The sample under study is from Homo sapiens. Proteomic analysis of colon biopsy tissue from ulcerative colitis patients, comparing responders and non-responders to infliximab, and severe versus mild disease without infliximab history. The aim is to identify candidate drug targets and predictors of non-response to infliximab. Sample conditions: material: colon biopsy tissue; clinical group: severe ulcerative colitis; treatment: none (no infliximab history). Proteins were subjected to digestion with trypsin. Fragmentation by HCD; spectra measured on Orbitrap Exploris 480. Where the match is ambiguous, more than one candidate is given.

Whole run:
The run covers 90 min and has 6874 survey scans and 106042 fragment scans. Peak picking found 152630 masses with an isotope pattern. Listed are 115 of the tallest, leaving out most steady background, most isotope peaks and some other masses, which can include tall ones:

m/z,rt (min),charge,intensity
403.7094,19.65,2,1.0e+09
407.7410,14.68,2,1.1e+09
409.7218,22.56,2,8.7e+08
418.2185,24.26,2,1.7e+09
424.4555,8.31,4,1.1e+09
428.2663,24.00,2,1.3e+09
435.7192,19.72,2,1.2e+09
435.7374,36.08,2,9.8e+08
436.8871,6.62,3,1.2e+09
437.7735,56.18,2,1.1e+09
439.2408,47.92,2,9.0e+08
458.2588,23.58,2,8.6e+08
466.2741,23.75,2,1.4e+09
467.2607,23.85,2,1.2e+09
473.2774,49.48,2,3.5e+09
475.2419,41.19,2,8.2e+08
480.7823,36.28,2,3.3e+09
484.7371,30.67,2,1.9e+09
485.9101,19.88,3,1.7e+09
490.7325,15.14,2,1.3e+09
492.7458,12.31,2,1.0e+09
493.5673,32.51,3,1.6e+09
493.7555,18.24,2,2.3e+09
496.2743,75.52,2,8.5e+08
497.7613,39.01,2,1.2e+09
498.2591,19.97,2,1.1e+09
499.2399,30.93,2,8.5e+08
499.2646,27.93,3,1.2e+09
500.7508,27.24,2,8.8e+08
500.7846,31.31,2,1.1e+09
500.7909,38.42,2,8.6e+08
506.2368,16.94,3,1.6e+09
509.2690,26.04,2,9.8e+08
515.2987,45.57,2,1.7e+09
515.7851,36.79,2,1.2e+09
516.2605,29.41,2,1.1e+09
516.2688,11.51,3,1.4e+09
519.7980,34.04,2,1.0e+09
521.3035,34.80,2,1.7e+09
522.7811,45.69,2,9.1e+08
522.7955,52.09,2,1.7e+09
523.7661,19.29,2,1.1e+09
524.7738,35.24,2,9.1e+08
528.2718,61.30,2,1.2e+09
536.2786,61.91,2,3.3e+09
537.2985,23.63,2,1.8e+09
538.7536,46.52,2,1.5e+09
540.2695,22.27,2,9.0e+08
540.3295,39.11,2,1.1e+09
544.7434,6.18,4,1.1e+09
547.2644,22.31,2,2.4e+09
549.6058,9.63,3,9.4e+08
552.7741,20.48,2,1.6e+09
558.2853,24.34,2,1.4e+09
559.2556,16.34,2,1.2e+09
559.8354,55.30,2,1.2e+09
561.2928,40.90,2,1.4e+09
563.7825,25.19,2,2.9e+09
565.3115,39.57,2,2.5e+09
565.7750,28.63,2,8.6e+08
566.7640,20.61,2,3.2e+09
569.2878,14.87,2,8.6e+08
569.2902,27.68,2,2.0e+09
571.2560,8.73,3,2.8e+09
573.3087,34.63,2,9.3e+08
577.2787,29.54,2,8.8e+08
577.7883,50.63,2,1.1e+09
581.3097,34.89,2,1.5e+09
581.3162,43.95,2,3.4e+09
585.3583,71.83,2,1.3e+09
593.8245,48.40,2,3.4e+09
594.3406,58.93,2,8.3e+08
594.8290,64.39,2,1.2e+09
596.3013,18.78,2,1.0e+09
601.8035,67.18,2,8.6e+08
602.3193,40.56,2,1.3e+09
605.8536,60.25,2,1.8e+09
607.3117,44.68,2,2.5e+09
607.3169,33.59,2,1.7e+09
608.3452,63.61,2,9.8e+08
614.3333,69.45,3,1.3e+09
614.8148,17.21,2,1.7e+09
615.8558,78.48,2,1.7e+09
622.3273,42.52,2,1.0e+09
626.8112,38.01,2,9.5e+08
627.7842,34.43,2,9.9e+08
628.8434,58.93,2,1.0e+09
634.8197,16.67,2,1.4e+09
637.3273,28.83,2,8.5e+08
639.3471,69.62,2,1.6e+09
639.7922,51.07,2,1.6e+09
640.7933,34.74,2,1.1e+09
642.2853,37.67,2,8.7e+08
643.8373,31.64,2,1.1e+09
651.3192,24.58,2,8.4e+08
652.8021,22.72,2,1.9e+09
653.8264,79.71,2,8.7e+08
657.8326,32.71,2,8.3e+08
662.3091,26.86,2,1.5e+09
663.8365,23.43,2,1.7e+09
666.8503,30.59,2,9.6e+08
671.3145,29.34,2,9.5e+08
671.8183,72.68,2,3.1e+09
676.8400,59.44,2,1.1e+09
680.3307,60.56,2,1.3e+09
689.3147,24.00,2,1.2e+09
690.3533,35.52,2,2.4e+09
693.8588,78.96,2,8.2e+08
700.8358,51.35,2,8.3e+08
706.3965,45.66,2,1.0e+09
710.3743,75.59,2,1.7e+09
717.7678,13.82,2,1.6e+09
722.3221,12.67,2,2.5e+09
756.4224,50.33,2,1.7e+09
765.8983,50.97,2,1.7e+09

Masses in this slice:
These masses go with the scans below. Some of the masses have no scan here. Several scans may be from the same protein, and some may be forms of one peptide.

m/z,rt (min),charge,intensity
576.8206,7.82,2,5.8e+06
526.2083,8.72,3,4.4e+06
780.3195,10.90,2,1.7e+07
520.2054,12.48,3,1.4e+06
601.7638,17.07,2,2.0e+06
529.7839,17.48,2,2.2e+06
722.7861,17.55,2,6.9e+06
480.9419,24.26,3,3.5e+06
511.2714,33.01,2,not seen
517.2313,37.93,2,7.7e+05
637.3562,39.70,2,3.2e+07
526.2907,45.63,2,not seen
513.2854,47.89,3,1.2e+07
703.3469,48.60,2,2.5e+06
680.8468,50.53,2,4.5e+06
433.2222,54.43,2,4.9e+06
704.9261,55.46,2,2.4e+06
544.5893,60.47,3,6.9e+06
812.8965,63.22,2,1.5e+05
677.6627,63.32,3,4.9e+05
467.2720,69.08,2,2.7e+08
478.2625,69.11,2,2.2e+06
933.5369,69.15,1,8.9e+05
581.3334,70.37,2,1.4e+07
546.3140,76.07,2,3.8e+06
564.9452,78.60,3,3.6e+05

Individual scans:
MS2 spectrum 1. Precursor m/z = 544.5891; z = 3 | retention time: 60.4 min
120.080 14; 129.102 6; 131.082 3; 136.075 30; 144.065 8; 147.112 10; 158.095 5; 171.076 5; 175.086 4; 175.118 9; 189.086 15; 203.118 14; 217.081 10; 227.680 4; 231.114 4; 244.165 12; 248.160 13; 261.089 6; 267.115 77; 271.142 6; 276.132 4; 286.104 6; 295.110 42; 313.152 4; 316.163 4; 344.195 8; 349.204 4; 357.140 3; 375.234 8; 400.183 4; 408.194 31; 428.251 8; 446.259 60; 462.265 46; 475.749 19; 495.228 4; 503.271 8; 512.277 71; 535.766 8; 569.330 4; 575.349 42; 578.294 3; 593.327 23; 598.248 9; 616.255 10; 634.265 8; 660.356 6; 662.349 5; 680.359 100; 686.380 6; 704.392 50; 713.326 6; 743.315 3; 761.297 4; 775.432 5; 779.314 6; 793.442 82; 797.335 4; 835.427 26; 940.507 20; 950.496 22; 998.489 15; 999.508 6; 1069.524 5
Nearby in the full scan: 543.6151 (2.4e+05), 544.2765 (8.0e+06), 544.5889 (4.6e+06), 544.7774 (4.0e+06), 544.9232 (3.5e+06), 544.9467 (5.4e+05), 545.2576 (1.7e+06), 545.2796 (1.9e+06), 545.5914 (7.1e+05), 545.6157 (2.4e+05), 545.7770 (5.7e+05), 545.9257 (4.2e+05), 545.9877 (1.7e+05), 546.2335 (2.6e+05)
Peak annotations: 175.118 -> y1 | 375.234 -> y3 | 462.265 -> y4 | 575.349 -> y5 | 704.392 -> y6 | 835.427 -> y7 | 998.489 -> y8 | 1069.524 -> y9 | 217.081 -> b2 | 634.265 -> b7 | 797.335 -> b8 | 686.380 -> y6-H2O | 286.104 -> b3-H2O | 357.140 -> b4-H2O | 616.255 -> b7-H2O | 779.314 -> b8-H2O | 189.086 -> a2 | 136.075 -> immonium Y
Putative peptide: DTSASTAYMELSSLR (secure)
Likely interfering peptide: M[+15.9949]FLSFPTTK (2+, m/z 544.27): 147.112 -> y1 | 248.160 -> y2 | 295.110 -> b2 | 349.204 -> y3 | 408.194 -> b3 | 446.259 -> y4 | 495.228 -> b4 | 593.327 -> y5 | 680.359 -> y6 | 793.442 -> y7 | 940.507 -> y8

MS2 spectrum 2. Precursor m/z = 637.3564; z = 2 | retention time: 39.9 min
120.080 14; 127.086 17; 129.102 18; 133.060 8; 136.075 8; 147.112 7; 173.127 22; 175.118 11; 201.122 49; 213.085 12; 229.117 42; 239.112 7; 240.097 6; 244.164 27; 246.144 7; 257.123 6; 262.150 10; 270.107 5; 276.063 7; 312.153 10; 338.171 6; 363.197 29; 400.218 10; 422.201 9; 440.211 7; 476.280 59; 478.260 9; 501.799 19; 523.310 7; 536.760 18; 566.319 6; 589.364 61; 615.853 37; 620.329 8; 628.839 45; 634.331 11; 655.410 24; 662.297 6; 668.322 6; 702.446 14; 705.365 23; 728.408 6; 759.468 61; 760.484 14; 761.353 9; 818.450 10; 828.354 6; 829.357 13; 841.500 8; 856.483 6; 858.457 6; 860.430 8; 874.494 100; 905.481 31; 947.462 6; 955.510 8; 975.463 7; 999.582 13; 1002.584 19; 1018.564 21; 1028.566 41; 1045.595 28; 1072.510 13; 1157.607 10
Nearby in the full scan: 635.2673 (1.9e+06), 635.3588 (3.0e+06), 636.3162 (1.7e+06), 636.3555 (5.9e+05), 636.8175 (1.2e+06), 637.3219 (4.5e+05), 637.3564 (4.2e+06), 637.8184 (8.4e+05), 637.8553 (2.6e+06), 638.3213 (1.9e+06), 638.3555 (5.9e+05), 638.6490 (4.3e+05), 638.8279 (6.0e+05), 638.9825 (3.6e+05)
Peak annotations: 175.118 -> y1 | 262.150 -> y2 | 363.197 -> y3 | 476.280 -> y4 | 589.364 -> y5 | 702.446 -> y6 | 759.468 -> y7 | 874.494 -> y8 | 1045.595 -> y9 | 229.117 -> b2 | 400.218 -> b3 | 856.483 -> y8-H2O | 1028.566 -> y9-NH3 | 1157.607 -> y10-NH3 | 668.322 -> b6-NH3 | 201.122 -> a2 | 628.839 -> precursor-NH3 2+
Putative peptide: VEK[+43.0058]DGLILTSR (probable)

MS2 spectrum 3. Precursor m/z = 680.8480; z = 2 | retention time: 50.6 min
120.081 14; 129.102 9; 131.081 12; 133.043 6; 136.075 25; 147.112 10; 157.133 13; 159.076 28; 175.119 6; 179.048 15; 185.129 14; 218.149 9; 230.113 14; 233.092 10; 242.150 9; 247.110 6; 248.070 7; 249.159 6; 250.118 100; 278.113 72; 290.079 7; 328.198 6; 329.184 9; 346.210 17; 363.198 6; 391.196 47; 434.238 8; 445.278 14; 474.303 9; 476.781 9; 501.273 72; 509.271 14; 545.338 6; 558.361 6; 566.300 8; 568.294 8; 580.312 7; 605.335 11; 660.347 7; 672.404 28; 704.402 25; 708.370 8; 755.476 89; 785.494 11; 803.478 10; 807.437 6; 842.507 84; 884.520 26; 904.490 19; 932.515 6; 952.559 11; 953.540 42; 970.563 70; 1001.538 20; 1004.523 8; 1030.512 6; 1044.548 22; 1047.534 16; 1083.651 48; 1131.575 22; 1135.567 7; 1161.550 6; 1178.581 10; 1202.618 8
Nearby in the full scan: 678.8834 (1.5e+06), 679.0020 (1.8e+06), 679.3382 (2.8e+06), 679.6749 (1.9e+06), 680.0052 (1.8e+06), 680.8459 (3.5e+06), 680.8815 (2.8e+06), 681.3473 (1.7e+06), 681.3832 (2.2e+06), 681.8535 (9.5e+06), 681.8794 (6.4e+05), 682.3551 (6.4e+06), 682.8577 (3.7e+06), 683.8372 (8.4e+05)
Peak annotations: 175.119 -> y1 | 474.303 -> y4 | 545.338 -> y5 | 755.476 -> y7 | 884.520 -> y8 | 1044.548 -> y9 | 1131.575 -> y10 | 1202.618 -> y11 | 159.076 -> b2 | 230.113 -> b3 | 131.081 -> a2 | 133.043 -> immonium C(cam)
Putative peptide: SAASC[+57.0215]EPLASVLR (secure)

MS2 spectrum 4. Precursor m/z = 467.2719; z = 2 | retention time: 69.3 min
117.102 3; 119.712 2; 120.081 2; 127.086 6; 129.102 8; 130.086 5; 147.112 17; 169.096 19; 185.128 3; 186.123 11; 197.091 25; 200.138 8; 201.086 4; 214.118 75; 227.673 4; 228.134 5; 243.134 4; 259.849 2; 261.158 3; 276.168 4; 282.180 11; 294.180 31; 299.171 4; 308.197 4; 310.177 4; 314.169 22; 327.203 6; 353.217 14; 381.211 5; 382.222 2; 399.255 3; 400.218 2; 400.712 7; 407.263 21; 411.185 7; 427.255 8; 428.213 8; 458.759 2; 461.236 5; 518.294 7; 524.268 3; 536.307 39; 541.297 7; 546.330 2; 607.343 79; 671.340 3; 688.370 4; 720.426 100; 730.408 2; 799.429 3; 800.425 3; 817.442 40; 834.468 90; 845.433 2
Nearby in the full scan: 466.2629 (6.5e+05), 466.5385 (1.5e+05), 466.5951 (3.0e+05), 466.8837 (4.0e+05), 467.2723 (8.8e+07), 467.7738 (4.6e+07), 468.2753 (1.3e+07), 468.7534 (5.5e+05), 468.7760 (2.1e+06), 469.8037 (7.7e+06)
Peak annotations: 147.112 -> y1 | 294.180 -> y2 | 407.263 -> y3 | 536.307 -> y4 | 607.343 -> y5 | 720.426 -> y6 | 834.468 -> y7 | 214.118 -> b2 | 327.203 -> b3 | 129.102 -> y1-H2O | 130.086 -> y1-NH3 | 276.168 -> y2-H2O | 518.294 -> y4-H2O | 817.442 -> y7-NH3 | 197.091 -> b2-NH3 | 310.177 -> b3-NH3 | 381.211 -> b4-NH3 | 186.123 -> a2 | 458.759 -> precursor-NH3 2+ | 185.128 -> int. LA | 200.138 -> int. NL-CO | 201.086 -> int. AE | 228.134 -> int. NL | 243.134 -> int. EL | 261.158 -> int. LF | 299.171 -> int. NLA | 314.169 -> int. LAE | 427.255 -> int. LAEL | 428.213 -> int. NLAE | 461.236 -> int. AELF | 120.081 -> immonium F
Putative peptide: VNLAELFK (secure)

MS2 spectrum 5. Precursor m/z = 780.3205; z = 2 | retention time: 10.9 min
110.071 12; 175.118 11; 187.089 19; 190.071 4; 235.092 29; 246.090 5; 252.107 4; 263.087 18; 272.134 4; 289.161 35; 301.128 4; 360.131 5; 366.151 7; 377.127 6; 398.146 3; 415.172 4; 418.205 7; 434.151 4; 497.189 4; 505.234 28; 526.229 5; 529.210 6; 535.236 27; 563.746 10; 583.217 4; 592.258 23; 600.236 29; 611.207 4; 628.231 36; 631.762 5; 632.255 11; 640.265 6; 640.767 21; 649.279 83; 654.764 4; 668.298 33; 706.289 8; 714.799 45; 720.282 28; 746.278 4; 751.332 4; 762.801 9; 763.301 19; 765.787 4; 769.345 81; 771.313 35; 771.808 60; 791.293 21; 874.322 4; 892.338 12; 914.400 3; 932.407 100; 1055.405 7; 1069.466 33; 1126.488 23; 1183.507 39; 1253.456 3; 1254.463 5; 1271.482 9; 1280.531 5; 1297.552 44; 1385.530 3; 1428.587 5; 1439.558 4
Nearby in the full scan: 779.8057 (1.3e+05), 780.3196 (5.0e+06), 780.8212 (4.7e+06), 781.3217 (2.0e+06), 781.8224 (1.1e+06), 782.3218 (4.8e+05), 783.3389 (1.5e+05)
Peak annotations: 175.118 -> y1 | 289.161 -> y2 | 418.205 -> y3 | 505.234 -> y4 | 668.298 -> y5 | 769.345 -> y6 | 932.407 -> y7 | 1069.466 -> y8 | 535.236 -> y8 2+ | 1126.488 -> y9 | 563.746 -> y9 2+ | 1183.507 -> y10 | 592.258 -> y10 2+ | 1297.552 -> y11 | 649.279 -> y11 2+ | 1428.587 -> y12 | 714.799 -> y12 2+ | 263.087 -> b2 | 377.127 -> b3 | 434.151 -> b4 | 628.231 -> b6 | 791.293 -> b7 | 892.338 -> b8 | 1055.405 -> b9 | 1271.482 -> b11 | 1385.530 -> b12 | 272.134 -> y2-NH3 | 751.332 -> y6-H2O | 914.400 -> y7-H2O | 526.229 -> y8-H2O 2+ | 1280.531 -> y11-NH3 | 640.767 -> y11-NH3 2+ | 706.289 -> y12-NH3 2+ | 611.207 -> b6-NH3 | 874.322 -> b8-H2O | 1253.456 -> b11-H2O | 235.092 -> a2 | 600.236 -> a6 | 763.301 -> a7 | 771.313 -> precursor-H2O 2+ | 771.808 -> precursor-NH3 2+ | 246.090 -> int. MN | 252.107 -> int. GGH | 301.128 -> int. HY | 360.131 -> int. MNGG | 366.151 -> int. NGGH | 415.172 -> int. GGHY | 110.071 -> immonium H | 1254.463 -> b11-H2O M+1
Putative peptide: MMNGGHYTYSENR (secure)

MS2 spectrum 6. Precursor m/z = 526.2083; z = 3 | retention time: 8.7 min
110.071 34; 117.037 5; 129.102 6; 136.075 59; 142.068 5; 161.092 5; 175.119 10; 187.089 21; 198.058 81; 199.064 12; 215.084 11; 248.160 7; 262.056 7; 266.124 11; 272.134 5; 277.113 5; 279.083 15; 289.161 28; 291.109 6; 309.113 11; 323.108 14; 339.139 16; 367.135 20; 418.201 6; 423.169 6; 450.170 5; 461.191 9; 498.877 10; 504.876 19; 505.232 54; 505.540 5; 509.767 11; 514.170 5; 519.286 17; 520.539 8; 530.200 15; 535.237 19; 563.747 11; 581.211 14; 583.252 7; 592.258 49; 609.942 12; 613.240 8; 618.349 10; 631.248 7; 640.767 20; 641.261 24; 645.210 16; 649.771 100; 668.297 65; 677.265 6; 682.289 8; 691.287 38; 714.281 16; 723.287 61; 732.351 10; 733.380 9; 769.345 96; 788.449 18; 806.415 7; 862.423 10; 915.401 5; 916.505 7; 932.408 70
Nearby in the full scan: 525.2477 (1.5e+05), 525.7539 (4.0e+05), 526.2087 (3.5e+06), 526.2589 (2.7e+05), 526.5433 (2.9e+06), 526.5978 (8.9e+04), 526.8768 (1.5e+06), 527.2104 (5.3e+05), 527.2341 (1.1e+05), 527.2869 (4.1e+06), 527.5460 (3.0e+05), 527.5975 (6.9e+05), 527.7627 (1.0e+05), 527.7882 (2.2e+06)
Relative to scan 5, the neutral mass is about 16.98 Da heavier. The peaks in common include that scan's y3, y4, y5, y6, y7, y8 2+, y9 2+ and y10 2+. Shifted by that mass, divided by the ion's charge: that scan's b6 to 645.210, y12 2+ to 723.287.
Peak annotations: 175.119 -> y1 | 289.161 -> y2 | 418.201 -> y3 | 505.232 -> y4 | 668.297 -> y5 | 769.345 -> y6 | 932.408 -> y7 | 535.237 -> y8 2+ | 563.747 -> y9 2+ | 592.258 -> y10 2+ | 649.771 -> y11 2+ | 723.287 -> y12 2+ | 279.083 -> b2 | 645.210 -> b6 | 323.108 -> b6 2+ | 272.134 -> y2-NH3 | 583.252 -> y10-H2O 2+ | 640.767 -> y11-H2O 2+ | 641.261 -> y11-NH3 2+ | 691.287 -> y12-CH4SO 2+ | 714.281 -> y12-H2O 2+ | 215.084 -> b2-CH4SO | 581.211 -> b6-CH4SO | 504.876 -> precursor-CH4SO 3+ | 367.135 -> int. N[+0.9840]GGH | 110.071 -> immonium H | 136.075 -> immonium Y
Putative peptide: MM[+15.9949]N[+0.9840]GGHYTYSENR (probable)

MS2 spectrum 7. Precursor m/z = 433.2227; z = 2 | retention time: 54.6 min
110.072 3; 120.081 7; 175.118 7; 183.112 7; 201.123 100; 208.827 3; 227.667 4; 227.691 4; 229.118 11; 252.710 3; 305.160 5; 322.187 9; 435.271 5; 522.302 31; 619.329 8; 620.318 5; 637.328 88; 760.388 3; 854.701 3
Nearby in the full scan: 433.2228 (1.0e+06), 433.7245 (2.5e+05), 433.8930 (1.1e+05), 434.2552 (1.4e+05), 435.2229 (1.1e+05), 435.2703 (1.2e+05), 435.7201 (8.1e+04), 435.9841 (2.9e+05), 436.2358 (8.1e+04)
Peak annotations: 175.118 -> y1 | 322.187 -> y2 | 435.271 -> y3 | 522.302 -> y4 | 637.328 -> y5 | 229.118 -> b2 | 305.160 -> y2-NH3 | 201.123 -> a2 | 120.081 -> immonium F
Putative peptide: DLDSIFR (secure)

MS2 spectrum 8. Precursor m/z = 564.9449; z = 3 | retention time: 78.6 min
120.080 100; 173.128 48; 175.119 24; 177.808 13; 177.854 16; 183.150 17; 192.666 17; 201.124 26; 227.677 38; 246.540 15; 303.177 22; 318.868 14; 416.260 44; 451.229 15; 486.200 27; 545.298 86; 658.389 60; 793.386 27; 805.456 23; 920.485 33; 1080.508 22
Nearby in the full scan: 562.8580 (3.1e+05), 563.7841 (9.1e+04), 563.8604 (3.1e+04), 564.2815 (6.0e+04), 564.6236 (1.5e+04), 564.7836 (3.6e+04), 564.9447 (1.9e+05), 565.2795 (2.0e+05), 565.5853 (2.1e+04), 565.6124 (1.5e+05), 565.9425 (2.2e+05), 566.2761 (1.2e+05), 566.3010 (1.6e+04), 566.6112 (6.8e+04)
Peak annotations: 175.119 -> y1 | 303.177 -> y2 | 416.260 -> y3 | 545.298 -> y4 | 658.389 -> y5 | 805.456 -> y6 | 920.485 -> y7 | 1080.508 -> y8 | 201.124 -> b2 | 173.128 -> a2 | 486.200 -> int. PIC[+57.0215]D | 120.080 -> immonium F
Putative peptide: TVDSPIC[+57.0215]DFLELQR (secure)

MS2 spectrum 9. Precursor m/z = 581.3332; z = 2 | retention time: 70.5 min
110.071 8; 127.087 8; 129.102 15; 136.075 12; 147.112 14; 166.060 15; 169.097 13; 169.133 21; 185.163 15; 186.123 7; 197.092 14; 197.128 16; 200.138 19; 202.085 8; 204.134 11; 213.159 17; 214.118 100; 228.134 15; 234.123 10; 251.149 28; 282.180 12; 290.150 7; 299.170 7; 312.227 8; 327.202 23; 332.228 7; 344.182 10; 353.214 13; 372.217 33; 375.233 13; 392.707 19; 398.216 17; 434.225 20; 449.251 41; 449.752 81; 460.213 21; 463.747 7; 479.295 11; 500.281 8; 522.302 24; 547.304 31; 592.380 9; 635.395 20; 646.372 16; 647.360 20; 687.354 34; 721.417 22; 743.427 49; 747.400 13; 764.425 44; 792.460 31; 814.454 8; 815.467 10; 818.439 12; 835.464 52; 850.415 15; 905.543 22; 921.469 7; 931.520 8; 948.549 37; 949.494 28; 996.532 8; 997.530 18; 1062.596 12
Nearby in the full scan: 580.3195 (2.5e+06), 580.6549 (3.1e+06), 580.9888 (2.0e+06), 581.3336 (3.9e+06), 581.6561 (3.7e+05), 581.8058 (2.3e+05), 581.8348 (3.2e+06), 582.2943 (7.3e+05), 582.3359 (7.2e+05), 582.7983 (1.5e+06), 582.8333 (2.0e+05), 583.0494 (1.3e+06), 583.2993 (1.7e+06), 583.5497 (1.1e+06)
Against scan 4, the neutral mass is about 228.12 Da heavier. Shared peaks include that scan's b2, b3 and y1. Shifted by that mass: that scan's y2 to 522.302 (y4 here), y4 to 764.425 (y6 here), y5 to 835.464 (y7 here), y6 to 948.549 (y8 here), y7 to 1062.596 (y9 here).
Peak annotations: 147.112 -> y1 | 204.134 -> y2 | 375.233 -> y3 | 522.302 -> y4 | 764.425 -> y6 | 835.464 -> y7 | 948.549 -> y8 | 1062.596 -> y9 | 214.118 -> b2 | 327.202 -> b3 | 129.102 -> y1-H2O | 747.400 -> y6-NH3 | 818.439 -> y7-NH3 | 931.520 -> y8-NH3 | 197.092 -> b2-NH3 | 186.123 -> a2 | 299.170 -> int. NLA
Putative peptide: VNLAELFK[+43.0058]GK (probable)

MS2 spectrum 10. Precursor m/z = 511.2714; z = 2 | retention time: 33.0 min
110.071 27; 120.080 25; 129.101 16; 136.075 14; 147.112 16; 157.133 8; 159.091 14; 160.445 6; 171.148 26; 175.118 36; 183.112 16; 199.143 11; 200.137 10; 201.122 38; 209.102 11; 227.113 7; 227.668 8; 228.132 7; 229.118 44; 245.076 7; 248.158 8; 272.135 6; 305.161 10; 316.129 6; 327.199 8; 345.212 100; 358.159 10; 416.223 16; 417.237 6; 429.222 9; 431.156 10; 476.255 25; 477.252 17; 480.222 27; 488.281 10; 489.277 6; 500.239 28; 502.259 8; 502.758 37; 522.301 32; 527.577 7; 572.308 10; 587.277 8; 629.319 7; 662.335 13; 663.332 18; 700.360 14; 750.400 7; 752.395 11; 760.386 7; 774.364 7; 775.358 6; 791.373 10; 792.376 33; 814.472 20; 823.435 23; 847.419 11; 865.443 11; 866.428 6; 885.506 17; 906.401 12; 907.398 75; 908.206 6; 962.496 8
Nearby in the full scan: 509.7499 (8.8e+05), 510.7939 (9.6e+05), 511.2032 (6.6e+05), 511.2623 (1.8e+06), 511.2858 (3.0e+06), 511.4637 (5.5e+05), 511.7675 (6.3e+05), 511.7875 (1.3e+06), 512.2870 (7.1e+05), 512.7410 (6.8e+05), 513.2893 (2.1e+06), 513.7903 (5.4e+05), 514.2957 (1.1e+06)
Peak annotations: 175.118 -> y1 | 522.301 -> y4 | 750.400 -> y6 | 865.443 -> y7 | 272.135 -> b2 | 500.239 -> b4 | 587.277 -> b5 | 700.360 -> b6 | 847.419 -> b7 | 305.161 -> y2-NH3 | 502.758 -> precursor-NH3 2+ | 120.080 -> immonium F
Putative peptide: RDLDSIFR (secure)
Likely interfering peptide: LDEWMPTK (2+, m/z 510.24): 147.112 -> y1 | 229.118 -> b2 | 248.158 -> y2 | 345.212 -> y3 | 358.159 -> b3 | 476.255 -> y4 | 662.335 -> y5 | 791.373 -> y6 | 906.401 -> y7

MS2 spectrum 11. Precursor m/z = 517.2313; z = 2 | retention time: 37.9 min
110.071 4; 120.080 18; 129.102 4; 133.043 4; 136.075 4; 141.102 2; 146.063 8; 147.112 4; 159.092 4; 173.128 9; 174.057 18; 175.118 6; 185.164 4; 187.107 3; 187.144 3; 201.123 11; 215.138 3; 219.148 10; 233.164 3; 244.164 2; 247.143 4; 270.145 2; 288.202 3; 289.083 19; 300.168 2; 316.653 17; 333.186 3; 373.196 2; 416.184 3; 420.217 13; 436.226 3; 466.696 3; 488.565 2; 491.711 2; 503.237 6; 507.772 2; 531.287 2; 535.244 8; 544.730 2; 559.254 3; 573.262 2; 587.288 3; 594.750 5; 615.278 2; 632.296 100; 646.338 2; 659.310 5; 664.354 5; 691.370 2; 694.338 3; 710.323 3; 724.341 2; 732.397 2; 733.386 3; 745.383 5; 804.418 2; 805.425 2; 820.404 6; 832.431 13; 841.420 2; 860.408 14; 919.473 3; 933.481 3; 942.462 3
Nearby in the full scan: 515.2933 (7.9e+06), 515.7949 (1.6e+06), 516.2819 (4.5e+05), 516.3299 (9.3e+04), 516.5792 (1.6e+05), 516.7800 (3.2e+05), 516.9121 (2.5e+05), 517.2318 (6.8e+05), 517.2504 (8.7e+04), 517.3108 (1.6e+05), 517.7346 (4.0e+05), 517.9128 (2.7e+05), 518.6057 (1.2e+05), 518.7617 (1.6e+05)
Peak annotations: 175.118 -> y1 | 333.186 -> y3 | 420.217 -> y4 | 535.244 -> y5 | 632.296 -> y6 | 316.653 -> y6 2+ | 745.383 -> y7 | 373.196 -> y7 2+ | 860.408 -> y8 | 174.057 -> b1 | 289.083 -> b2 | 615.278 -> y6-NH3 | 146.063 -> a1
Putative peptide: [+42.0106]-MDLPDSASR (secure)

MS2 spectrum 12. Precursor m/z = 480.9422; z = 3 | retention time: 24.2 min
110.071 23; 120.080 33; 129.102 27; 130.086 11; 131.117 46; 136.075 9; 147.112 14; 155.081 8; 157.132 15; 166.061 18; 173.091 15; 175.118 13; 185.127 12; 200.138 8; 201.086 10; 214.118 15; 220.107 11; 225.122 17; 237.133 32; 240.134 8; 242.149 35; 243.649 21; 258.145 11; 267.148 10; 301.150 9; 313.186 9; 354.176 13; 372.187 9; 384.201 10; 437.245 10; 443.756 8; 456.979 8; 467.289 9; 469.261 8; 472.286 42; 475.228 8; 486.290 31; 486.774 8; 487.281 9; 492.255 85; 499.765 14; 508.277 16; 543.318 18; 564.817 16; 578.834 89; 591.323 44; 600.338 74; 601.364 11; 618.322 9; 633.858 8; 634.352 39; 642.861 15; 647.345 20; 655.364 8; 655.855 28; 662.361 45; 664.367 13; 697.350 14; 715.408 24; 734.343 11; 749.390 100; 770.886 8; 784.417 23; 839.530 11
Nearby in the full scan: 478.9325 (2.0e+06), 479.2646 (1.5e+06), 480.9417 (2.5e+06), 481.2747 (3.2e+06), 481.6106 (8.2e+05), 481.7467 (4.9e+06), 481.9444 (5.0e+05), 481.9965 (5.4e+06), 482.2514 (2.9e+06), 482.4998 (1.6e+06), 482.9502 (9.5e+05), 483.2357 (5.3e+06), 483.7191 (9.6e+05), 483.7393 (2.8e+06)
Peak annotations: 175.118 -> y1 | 472.286 -> y4 | 715.408 -> y6 | 443.756 -> y7 2+ | 508.277 -> y8 2+ | 564.817 -> y9 2+ | 600.338 -> y10 2+ | 664.367 -> y11 2+ | 242.149 -> b2 | 313.186 -> b3 | 633.858 -> b11 2+ | 499.765 -> y8-NH3 2+ | 655.364 -> y11-H2O 2+ | 655.855 -> y11-NH3 2+ | 225.122 -> b2-NH3
Putative peptide: LQALEK[+43.0058]DKPSLR (probable)

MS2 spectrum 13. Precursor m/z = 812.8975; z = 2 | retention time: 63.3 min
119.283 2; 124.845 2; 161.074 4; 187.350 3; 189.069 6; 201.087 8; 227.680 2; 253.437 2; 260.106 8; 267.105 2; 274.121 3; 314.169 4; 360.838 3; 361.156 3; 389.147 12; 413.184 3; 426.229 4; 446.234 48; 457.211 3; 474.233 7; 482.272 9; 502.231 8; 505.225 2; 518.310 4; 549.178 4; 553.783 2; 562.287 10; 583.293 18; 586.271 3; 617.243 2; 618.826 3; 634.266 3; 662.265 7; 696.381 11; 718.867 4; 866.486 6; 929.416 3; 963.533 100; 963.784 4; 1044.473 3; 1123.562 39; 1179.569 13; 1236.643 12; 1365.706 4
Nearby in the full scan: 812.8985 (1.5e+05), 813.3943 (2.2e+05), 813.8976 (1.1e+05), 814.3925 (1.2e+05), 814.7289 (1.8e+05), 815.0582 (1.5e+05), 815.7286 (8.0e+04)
Peak annotations: 446.234 -> y4 | 583.293 -> y5 | 696.381 -> y6 | 866.486 -> y8 | 963.533 -> y9 | 482.272 -> y9 2+ | 1123.562 -> y10 | 562.287 -> y10 2+ | 1236.643 -> y11 | 618.826 -> y11 2+ | 1365.706 -> y12 | 718.867 -> y13 2+ | 189.069 -> b2 | 260.106 -> b3 | 389.147 -> b4 | 502.231 -> b5 | 662.265 -> b6 | 929.416 -> b9 | 1179.569 -> b11 | 553.783 -> y10-NH3 2+ | 161.074 -> a2 | 361.156 -> a4 | 634.266 -> a6 | 201.087 -> int. AE | 274.121 -> int. LC[+57.0215] | 314.169 -> int. AEL | 518.310 -> int. PGLLH
Putative peptide: GMAELC[+57.0215]PGLLHPSSR (secure)

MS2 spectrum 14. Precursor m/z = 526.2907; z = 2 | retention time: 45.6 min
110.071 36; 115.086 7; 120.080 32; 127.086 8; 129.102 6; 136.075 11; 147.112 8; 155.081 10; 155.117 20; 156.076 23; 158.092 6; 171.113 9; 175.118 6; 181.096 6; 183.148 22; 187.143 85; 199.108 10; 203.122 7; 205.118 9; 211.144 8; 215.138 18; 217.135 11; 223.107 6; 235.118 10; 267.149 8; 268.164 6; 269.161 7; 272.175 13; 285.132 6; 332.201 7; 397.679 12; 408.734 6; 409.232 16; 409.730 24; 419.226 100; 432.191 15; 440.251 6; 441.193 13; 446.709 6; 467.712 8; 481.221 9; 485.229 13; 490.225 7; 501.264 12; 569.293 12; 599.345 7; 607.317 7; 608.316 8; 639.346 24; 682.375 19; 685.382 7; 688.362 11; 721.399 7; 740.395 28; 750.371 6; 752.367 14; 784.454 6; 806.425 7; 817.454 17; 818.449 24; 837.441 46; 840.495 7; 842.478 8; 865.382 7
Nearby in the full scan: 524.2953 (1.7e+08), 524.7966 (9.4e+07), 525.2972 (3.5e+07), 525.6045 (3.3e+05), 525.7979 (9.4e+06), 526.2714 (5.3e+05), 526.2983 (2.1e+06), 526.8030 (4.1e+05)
Peak annotations: 156.076 -> y1 | 269.161 -> y2 | 639.346 -> y5 | 740.395 -> y6 | 837.441 -> y7 | 419.226 -> y7 2+ | 215.138 -> b2 | 187.143 -> a2 | 440.251 -> int. PTLQ | 569.293 -> int. PTLQE | 682.375 -> int. PTLQEL | 110.071 -> immonium H
Putative peptide: TLPTLQELH (secure)

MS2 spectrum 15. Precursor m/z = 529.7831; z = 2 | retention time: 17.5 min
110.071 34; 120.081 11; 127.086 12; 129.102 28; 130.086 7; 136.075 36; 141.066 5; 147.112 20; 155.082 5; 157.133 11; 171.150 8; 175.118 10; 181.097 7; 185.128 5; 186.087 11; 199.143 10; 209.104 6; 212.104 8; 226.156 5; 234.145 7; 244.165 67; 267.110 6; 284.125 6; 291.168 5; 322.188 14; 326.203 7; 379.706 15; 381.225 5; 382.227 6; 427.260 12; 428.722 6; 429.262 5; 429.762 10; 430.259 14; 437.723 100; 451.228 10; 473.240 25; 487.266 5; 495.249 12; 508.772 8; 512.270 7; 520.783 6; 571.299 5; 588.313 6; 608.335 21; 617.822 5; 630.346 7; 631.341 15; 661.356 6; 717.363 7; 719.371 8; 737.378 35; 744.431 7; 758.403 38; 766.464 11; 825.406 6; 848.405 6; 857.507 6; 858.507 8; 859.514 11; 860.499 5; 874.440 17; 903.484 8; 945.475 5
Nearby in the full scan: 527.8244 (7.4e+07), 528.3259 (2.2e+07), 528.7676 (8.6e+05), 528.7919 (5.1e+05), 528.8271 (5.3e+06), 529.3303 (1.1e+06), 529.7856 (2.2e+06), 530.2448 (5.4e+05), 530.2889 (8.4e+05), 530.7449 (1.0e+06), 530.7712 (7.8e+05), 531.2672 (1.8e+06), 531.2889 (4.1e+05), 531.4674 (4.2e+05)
Peak annotations: 147.112 -> y1 | 234.145 -> y2 | 291.168 -> y3 | 495.249 -> y5 | 608.335 -> y6 | 737.378 -> y7 | 874.440 -> y8 | 437.723 -> y8 2+ | 945.475 -> y9 | 473.240 -> y9 2+ | 185.128 -> b2 | 322.188 -> b3 | 451.228 -> b4 | 129.102 -> y1-H2O | 130.086 -> y1-NH3 | 719.371 -> y7-H2O | 428.722 -> y8-H2O 2+ | 157.133 -> a2 | 520.783 -> precursor-H2O 2+ | 209.104 -> int. AH | 267.110 -> int. HE | 110.071 -> immonium H | 120.081 -> immonium F
Putative peptide: LAHEIGFGSK (secure)

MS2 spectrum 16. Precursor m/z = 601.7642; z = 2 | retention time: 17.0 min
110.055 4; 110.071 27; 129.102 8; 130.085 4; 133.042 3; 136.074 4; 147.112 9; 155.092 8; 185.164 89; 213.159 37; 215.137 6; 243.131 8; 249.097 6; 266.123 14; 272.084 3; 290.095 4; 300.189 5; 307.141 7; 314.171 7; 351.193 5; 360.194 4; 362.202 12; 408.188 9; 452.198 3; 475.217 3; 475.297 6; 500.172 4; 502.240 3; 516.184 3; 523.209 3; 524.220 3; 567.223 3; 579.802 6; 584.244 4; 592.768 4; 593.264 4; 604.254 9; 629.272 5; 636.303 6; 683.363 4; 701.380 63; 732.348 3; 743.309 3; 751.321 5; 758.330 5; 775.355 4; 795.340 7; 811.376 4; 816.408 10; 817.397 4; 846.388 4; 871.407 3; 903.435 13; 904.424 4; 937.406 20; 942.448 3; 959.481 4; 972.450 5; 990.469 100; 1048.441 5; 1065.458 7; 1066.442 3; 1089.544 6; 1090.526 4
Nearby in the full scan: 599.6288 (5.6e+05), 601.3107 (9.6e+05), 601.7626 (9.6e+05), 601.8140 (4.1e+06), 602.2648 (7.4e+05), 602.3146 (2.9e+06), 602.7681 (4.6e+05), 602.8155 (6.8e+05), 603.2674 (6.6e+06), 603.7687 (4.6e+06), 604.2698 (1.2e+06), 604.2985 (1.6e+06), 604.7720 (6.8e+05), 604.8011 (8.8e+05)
Peak annotations: 147.112 -> y1 | 307.141 -> y2 | 408.188 -> y3 | 523.209 -> y4 | 636.303 -> y5 | 751.321 -> y6 | 937.406 -> y7 | 1065.458 -> y8 | 266.123 -> b2 | 452.198 -> b3 | 567.223 -> b4 | 795.340 -> b6 | 129.102 -> y1-H2O | 130.085 -> y1-NH3 | 1048.441 -> y8-NH3 | 524.220 -> y8-H2O 2+ | 249.097 -> b2-NH3 | 592.768 -> precursor-H2O 2+ | 593.264 -> precursor-NH3 2+ | 110.071 -> immonium H | 133.042 -> immonium C(cam)
Putative peptide: HQWDLDTC[+57.0215]K (secure)

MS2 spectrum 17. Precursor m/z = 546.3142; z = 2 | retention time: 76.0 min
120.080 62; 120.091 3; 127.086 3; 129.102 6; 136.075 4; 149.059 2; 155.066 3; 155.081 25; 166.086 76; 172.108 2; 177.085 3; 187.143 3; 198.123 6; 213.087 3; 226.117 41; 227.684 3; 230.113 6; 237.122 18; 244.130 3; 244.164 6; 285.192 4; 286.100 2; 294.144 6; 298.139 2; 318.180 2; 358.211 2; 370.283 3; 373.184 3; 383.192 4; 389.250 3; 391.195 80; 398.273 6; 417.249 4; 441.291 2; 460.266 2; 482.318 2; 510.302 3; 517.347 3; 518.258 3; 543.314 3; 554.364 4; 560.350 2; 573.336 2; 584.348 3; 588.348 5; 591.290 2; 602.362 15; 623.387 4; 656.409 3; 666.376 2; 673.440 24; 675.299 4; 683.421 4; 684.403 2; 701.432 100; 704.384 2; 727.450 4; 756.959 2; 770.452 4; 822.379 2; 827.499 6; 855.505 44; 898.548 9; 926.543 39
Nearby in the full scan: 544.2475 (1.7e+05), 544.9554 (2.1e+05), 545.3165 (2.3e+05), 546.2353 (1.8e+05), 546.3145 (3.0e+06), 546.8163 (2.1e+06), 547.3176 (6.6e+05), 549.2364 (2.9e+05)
Peak annotations: 166.086 -> y1 | 237.122 -> y2 | 294.144 -> y3 | 391.195 -> y4 | 285.192 -> b3 | 398.273 -> b4 | 602.362 -> b6 | 701.432 -> b7 | 855.505 -> b9 | 926.543 -> b10 | 373.184 -> y4-H2O | 584.348 -> b6-H2O | 683.421 -> b7-H2O | 684.403 -> b7-NH3 | 370.283 -> a4 | 673.440 -> a7 | 898.548 -> a10 | 127.086 -> int. PG-CO | 155.081 -> int. PG | 226.117 -> int. PGA | 318.180 -> int. LFG | 417.249 -> int. GVLF | 120.080 -> immonium F
Putative peptide: KGVLFGVPGAF (secure)

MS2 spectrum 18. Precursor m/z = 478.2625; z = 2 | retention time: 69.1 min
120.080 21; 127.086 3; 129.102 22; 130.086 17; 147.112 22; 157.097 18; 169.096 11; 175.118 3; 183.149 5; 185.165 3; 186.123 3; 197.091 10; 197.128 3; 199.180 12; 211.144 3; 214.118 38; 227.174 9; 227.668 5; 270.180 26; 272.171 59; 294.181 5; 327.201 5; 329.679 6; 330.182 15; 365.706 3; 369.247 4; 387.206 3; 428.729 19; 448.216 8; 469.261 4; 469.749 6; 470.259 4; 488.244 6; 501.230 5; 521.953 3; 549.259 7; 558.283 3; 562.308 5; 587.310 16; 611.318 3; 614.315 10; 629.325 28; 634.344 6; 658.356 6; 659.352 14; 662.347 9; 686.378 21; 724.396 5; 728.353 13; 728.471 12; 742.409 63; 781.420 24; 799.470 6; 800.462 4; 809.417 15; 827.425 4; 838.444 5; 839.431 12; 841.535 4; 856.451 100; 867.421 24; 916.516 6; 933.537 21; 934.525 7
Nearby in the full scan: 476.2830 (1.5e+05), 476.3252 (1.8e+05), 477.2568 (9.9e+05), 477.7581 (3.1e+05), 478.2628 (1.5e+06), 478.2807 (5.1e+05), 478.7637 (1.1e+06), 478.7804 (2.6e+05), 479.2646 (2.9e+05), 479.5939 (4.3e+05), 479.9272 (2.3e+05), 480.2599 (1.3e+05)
Relative to scan 4, the neutral mass is about 21.98 Da heavier. The peaks in common include scan 4's b2, b3, y1 and y2. Moved by the same mass: scan 4's y4 to 558.283, y5 to 629.325, y6 to 742.409, y7 to 856.451.
Peak annotations: 147.112 -> y1 | 294.181 -> y2 | 558.283 -> y4 | 629.325 -> y5 | 742.409 -> y6 | 856.451 -> y7 | 428.729 -> y7 2+ | 214.118 -> b2 | 327.201 -> b3 | 549.259 -> b5 | 662.347 -> b6 | 809.417 -> b7 | 129.102 -> y1-H2O | 130.086 -> y1-NH3 | 611.318 -> y5-H2O | 724.396 -> y6-H2O | 838.444 -> y7-H2O | 839.431 -> y7-NH3 | 197.091 -> b2-NH3 | 186.123 -> a2 | 781.420 -> a7 | 469.261 -> precursor-H2O 2+ | 469.749 -> precursor-NH3 2+ | 120.080 -> immonium F
Putative peptide: VNLAELFK plus a sodium ion in place of a proton (+21.982 Da), site not determined (probable)

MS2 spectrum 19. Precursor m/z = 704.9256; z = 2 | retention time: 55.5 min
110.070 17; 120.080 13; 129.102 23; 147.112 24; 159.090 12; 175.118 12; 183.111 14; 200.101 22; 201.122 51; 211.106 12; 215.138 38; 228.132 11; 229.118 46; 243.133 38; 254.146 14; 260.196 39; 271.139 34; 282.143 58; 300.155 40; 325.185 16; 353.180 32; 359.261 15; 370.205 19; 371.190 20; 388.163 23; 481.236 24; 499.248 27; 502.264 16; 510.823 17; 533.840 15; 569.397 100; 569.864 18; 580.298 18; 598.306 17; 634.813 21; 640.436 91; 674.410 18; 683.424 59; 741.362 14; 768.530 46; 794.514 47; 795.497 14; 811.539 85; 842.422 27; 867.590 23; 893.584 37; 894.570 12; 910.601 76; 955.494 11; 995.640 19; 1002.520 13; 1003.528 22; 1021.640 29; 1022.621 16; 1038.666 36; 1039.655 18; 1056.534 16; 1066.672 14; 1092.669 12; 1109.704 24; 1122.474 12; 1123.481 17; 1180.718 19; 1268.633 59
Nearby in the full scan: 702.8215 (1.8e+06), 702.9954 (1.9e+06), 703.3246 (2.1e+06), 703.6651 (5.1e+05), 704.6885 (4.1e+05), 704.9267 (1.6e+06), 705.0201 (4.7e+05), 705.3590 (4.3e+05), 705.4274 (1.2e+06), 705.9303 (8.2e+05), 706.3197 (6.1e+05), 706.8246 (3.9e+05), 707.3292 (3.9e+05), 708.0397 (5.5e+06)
Peak annotations: 147.112 -> y1 | 260.196 -> y2 | 359.261 -> y3 | 569.397 -> y5 | 640.436 -> y6 | 811.539 -> y7 | 910.601 -> y8 | 1038.666 -> y9 | 1109.704 -> y10 | 1180.718 -> y11 | 229.118 -> b2 | 300.155 -> b3 | 371.190 -> b4 | 499.248 -> b5 | 129.102 -> y1-H2O | 794.514 -> y7-NH3 | 893.584 -> y8-NH3 | 1021.640 -> y9-NH3 | 1092.669 -> y10-NH3 | 211.106 -> b2-H2O | 282.143 -> b3-H2O | 353.180 -> b4-H2O | 481.236 -> b5-H2O | 580.298 -> b6-H2O | 201.122 -> a2 | 200.101 -> int. AQ | 228.132 -> int. QV | 271.139 -> int. AAQ | 370.205 -> int. VAAQ
Putative peptide: EVAAQVK[+43.0058]APLVLK (probable)

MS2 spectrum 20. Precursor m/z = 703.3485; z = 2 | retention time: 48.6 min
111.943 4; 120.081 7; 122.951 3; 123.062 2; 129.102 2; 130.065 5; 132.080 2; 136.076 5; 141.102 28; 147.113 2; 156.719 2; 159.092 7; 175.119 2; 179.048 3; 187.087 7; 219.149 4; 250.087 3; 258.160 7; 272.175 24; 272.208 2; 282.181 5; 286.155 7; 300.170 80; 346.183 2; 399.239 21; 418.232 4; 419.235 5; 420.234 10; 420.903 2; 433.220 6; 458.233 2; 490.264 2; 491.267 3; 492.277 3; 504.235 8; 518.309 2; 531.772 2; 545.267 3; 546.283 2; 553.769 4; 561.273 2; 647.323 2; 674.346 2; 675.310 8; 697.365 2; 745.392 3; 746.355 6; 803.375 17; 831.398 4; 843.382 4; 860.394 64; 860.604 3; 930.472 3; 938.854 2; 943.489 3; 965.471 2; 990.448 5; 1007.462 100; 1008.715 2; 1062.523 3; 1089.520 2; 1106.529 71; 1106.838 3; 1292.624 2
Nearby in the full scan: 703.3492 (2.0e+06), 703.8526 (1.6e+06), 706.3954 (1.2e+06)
Peak annotations: 175.119 -> y1 | 346.183 -> y3 | 561.273 -> y5 | 675.310 -> y6 | 746.355 -> y7 | 803.375 -> y8 | 860.394 -> y9 | 1007.462 -> y10 | 504.235 -> y10 2+ | 1106.529 -> y11 | 553.769 -> y11 2+ | 300.170 -> b2 | 399.239 -> b3 | 272.175 -> a2 | 258.160 -> int. WV-CO | 286.155 -> int. WV | 433.220 -> int. WVF | 120.081 -> immonium F | 159.092 -> immonium W
Putative peptide: IWVFGGANQSGNR (secure)

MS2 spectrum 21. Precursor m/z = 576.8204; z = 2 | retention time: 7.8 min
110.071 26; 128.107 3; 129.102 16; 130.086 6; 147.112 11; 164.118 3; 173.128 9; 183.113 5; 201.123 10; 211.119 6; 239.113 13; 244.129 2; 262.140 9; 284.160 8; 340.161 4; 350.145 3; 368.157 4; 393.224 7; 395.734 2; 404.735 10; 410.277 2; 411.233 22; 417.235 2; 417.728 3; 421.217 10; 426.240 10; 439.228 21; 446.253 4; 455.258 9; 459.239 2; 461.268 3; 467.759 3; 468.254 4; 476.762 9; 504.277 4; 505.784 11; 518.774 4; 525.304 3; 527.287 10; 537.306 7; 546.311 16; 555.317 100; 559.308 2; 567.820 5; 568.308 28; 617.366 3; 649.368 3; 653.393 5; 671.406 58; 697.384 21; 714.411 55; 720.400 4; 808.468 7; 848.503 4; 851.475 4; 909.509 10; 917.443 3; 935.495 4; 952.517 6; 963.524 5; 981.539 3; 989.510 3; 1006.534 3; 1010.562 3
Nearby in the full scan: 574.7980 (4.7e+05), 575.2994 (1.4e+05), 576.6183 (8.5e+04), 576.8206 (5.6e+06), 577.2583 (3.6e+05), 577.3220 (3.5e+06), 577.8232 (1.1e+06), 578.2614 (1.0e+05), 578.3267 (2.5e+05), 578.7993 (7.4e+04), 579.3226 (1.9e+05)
Peak annotations: 147.112 -> y1 | 262.140 -> y2 | 504.277 -> y4 | 617.366 -> y5 | 714.411 -> y6 | 851.475 -> y7 | 426.240 -> y7 2+ | 952.517 -> y8 | 476.762 -> y8 2+ | 527.287 -> y9 2+ | 201.123 -> b2 | 439.228 -> b4 | 649.368 -> b6 | 720.400 -> b7 | 446.253 -> b8 2+ | 1006.534 -> b9 | 129.102 -> y1-H2O | 130.086 -> y1-NH3 | 244.129 -> y2-H2O | 697.384 -> y6-NH3 | 417.235 -> y7-H2O 2+ | 417.728 -> y7-NH3 2+ | 935.495 -> y8-NH3 | 467.759 -> y8-H2O 2+ | 468.254 -> y8-NH3 2+ | 518.774 -> y9-NH3 2+ | 183.113 -> b2-H2O | 284.160 -> b3-H2O | 421.217 -> b4-H2O | 989.510 -> b9-NH3 | 173.128 -> a2 | 411.233 -> a4 | 567.820 -> precursor-H2O 2+ | 568.308 -> precursor-NH3 2+ | 211.119 -> int. TH-CO | 239.113 -> int. TH | 340.161 -> int. TTH | 110.071 -> immonium H
Putative peptide: VTTHPLAK[+43.0058]DK (probable)

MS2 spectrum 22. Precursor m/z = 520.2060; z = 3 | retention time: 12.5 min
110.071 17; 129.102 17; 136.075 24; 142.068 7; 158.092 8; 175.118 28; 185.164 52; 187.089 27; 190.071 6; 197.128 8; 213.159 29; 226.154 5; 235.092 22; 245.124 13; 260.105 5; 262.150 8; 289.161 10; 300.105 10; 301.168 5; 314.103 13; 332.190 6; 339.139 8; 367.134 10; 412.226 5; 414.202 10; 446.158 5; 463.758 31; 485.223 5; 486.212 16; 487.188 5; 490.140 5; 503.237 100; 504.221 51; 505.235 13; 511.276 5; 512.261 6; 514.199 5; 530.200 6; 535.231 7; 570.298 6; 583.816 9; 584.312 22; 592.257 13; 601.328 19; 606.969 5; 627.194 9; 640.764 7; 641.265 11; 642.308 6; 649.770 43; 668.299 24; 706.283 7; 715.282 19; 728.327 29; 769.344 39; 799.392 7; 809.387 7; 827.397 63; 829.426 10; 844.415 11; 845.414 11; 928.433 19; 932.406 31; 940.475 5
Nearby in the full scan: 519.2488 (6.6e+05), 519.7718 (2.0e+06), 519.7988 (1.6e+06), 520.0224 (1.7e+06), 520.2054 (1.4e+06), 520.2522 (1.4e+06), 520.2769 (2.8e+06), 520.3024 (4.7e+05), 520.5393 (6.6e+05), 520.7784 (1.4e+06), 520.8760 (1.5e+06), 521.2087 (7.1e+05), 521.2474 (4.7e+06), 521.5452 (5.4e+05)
Against scan 5, this peptide measures about 1.03 Da lighter. The peaks in common include scan 5's y1, y2, y4, y5, y6, y7, y8 2+ and y10 2+. Moved by the same mass: scan 5's b6 to 627.194.
Peak annotations: 175.118 -> y1 | 289.161 -> y2 | 505.235 -> y4 | 668.299 -> y5 | 769.344 -> y6 | 932.406 -> y7 | 535.231 -> y8 2+ | 592.257 -> y10 2+ | 640.764 -> y11 2+ | 706.283 -> y12 2+ | 490.140 -> b5 | 627.194 -> b6 | 314.103 -> b6 2+ | 446.158 -> b8 2+ | 158.092 -> y1-NH3 | 514.199 -> precursor-H2O 3+ | 110.071 -> immonium H | 136.075 -> immonium Y | 641.265 -> y11 2+ M+1
Putative peptide: M[+15.9949]MN[-17.0265]GGHYTYSENR (favoured); MM[+15.9949]N[-17.0265]GGHYTYSENR (outside chance)

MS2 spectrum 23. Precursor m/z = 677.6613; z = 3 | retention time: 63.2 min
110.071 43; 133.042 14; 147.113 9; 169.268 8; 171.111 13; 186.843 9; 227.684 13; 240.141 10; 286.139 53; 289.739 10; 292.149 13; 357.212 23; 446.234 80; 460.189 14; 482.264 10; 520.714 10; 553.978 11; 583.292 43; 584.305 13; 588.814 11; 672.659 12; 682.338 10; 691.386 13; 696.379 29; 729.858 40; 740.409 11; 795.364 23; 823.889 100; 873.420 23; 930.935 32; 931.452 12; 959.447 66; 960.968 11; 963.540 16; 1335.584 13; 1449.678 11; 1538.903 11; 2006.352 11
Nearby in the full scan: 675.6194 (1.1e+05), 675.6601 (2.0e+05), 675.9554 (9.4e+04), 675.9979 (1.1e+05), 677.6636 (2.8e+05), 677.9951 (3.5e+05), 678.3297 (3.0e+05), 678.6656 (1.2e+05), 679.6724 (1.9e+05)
Against scan 13, the neutral mass is about 406.18 Da heavier. Recurring here: scan 13's y4, y5, y6, y9 and y9 2+.
Peak annotations: 446.234 -> y4 | 583.292 -> y5 | 292.149 -> y5 2+ | 696.379 -> y6 | 963.540 -> y9 | 482.264 -> y9 2+ | 729.858 -> y13 2+ | 823.889 -> y15 2+ | 873.420 -> y16 2+ | 930.935 -> y17 2+ | 959.447 -> y18 2+ | 171.111 -> b2 | 286.139 -> b3 | 110.071 -> immonium H | 133.042 -> immonium C(cam)
Putative peptide: LGDVGMAELC[+57.0215]PGLLHPSSR plus a sodium ion in place of a proton (+21.982 Da), site not determined (probable)

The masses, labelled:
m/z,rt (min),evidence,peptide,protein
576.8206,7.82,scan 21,VTTHPLAK[+43.0058]DK,PARK7
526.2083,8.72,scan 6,MM[+15.9949]N[+0.9840]GGHYTYSENR,PARK7
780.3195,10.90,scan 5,MMNGGHYTYSENR,PARK7
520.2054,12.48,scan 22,M[+15.9949]MN[-17.0265]GGHYTYSENR (uncertain),"PARK7, if the peptide is right"
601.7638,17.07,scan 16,HQWDLDTC[+57.0215]K,RABEPK
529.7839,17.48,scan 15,LAHEIGFGSK,PARK7
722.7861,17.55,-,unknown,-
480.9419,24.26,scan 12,LQALEK[+43.0058]DKPSLR,RNH1
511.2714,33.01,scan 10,RDLDSIFR,KXD1
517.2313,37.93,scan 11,[+42.0106]-MDLPDSASR,KXD1
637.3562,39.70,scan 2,VEK[+43.0058]DGLILTSR,PARK7
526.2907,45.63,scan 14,TLPTLQELH,RNH1
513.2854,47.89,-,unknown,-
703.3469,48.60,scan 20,IWVFGGANQSGNR,RABEPK
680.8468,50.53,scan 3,SAASC[+57.0215]EPLASVLR,RNH1
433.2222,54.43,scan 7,DLDSIFR,KXD1
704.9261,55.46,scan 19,EVAAQVK[+43.0058]APLVLK,PARK7
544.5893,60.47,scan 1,DTSASTAYMELSSLR,IGHV1-3
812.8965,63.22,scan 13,GMAELC[+57.0215]PGLLHPSSR,RNH1
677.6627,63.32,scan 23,LGDVGMAELC[+57.0215]PGLLHPSSR + a sodium ion in place of a proton (+21.982 Da) (site open),RNH1
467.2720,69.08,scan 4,VNLAELFK,PRDX5
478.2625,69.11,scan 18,VNLAELFK with a sodium ion in place of a proton (+21.982 Da) (unlocalised),PRDX5
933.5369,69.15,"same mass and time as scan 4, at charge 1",VNLAELFK,PRDX5
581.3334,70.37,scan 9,VNLAELFK[+43.0058]GK,PRDX5
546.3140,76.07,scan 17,KGVLFGVPGAF,PRDX5
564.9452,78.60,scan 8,TVDSPIC[+57.0215]DFLELQR,CCAR2

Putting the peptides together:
- Scans 2, 5, 6, 15, 19 and 21: 5 peptides of Parkinson disease protein 7 (PARK7, Q99497). These scans cover residues 113-156 and 176-188 of its 189 residues. Scan 22 may belong here too.
- Scans 3, 12, 13, 14 and 23: 5 peptides of Ribonuclease inhibitor (RNH1, P13489). These scans cover residues 111-119, 155-167, 239-257 and 447-458 of its 461 residues.
- Scans 4, 9, 17 and 18: 3 peptides of Peroxiredoxin-5, mitochondrial (PRDX5, P30044). These scans cover residues 76-96 of its 214 residues.
- Scans 7, 10 and 11: 3 peptides of KxDL motif-containing protein 1 (KXD1, Q9BQD3). These scans cover residues 1-9 and 75-82 of its 176 residues.
- Scans 16 and 20: 2 peptides of Rab9 effector protein with kelch motifs (RABEPK, Q7Z6M1). These scans cover residues 73-81 and 101-113 of its 372 residues.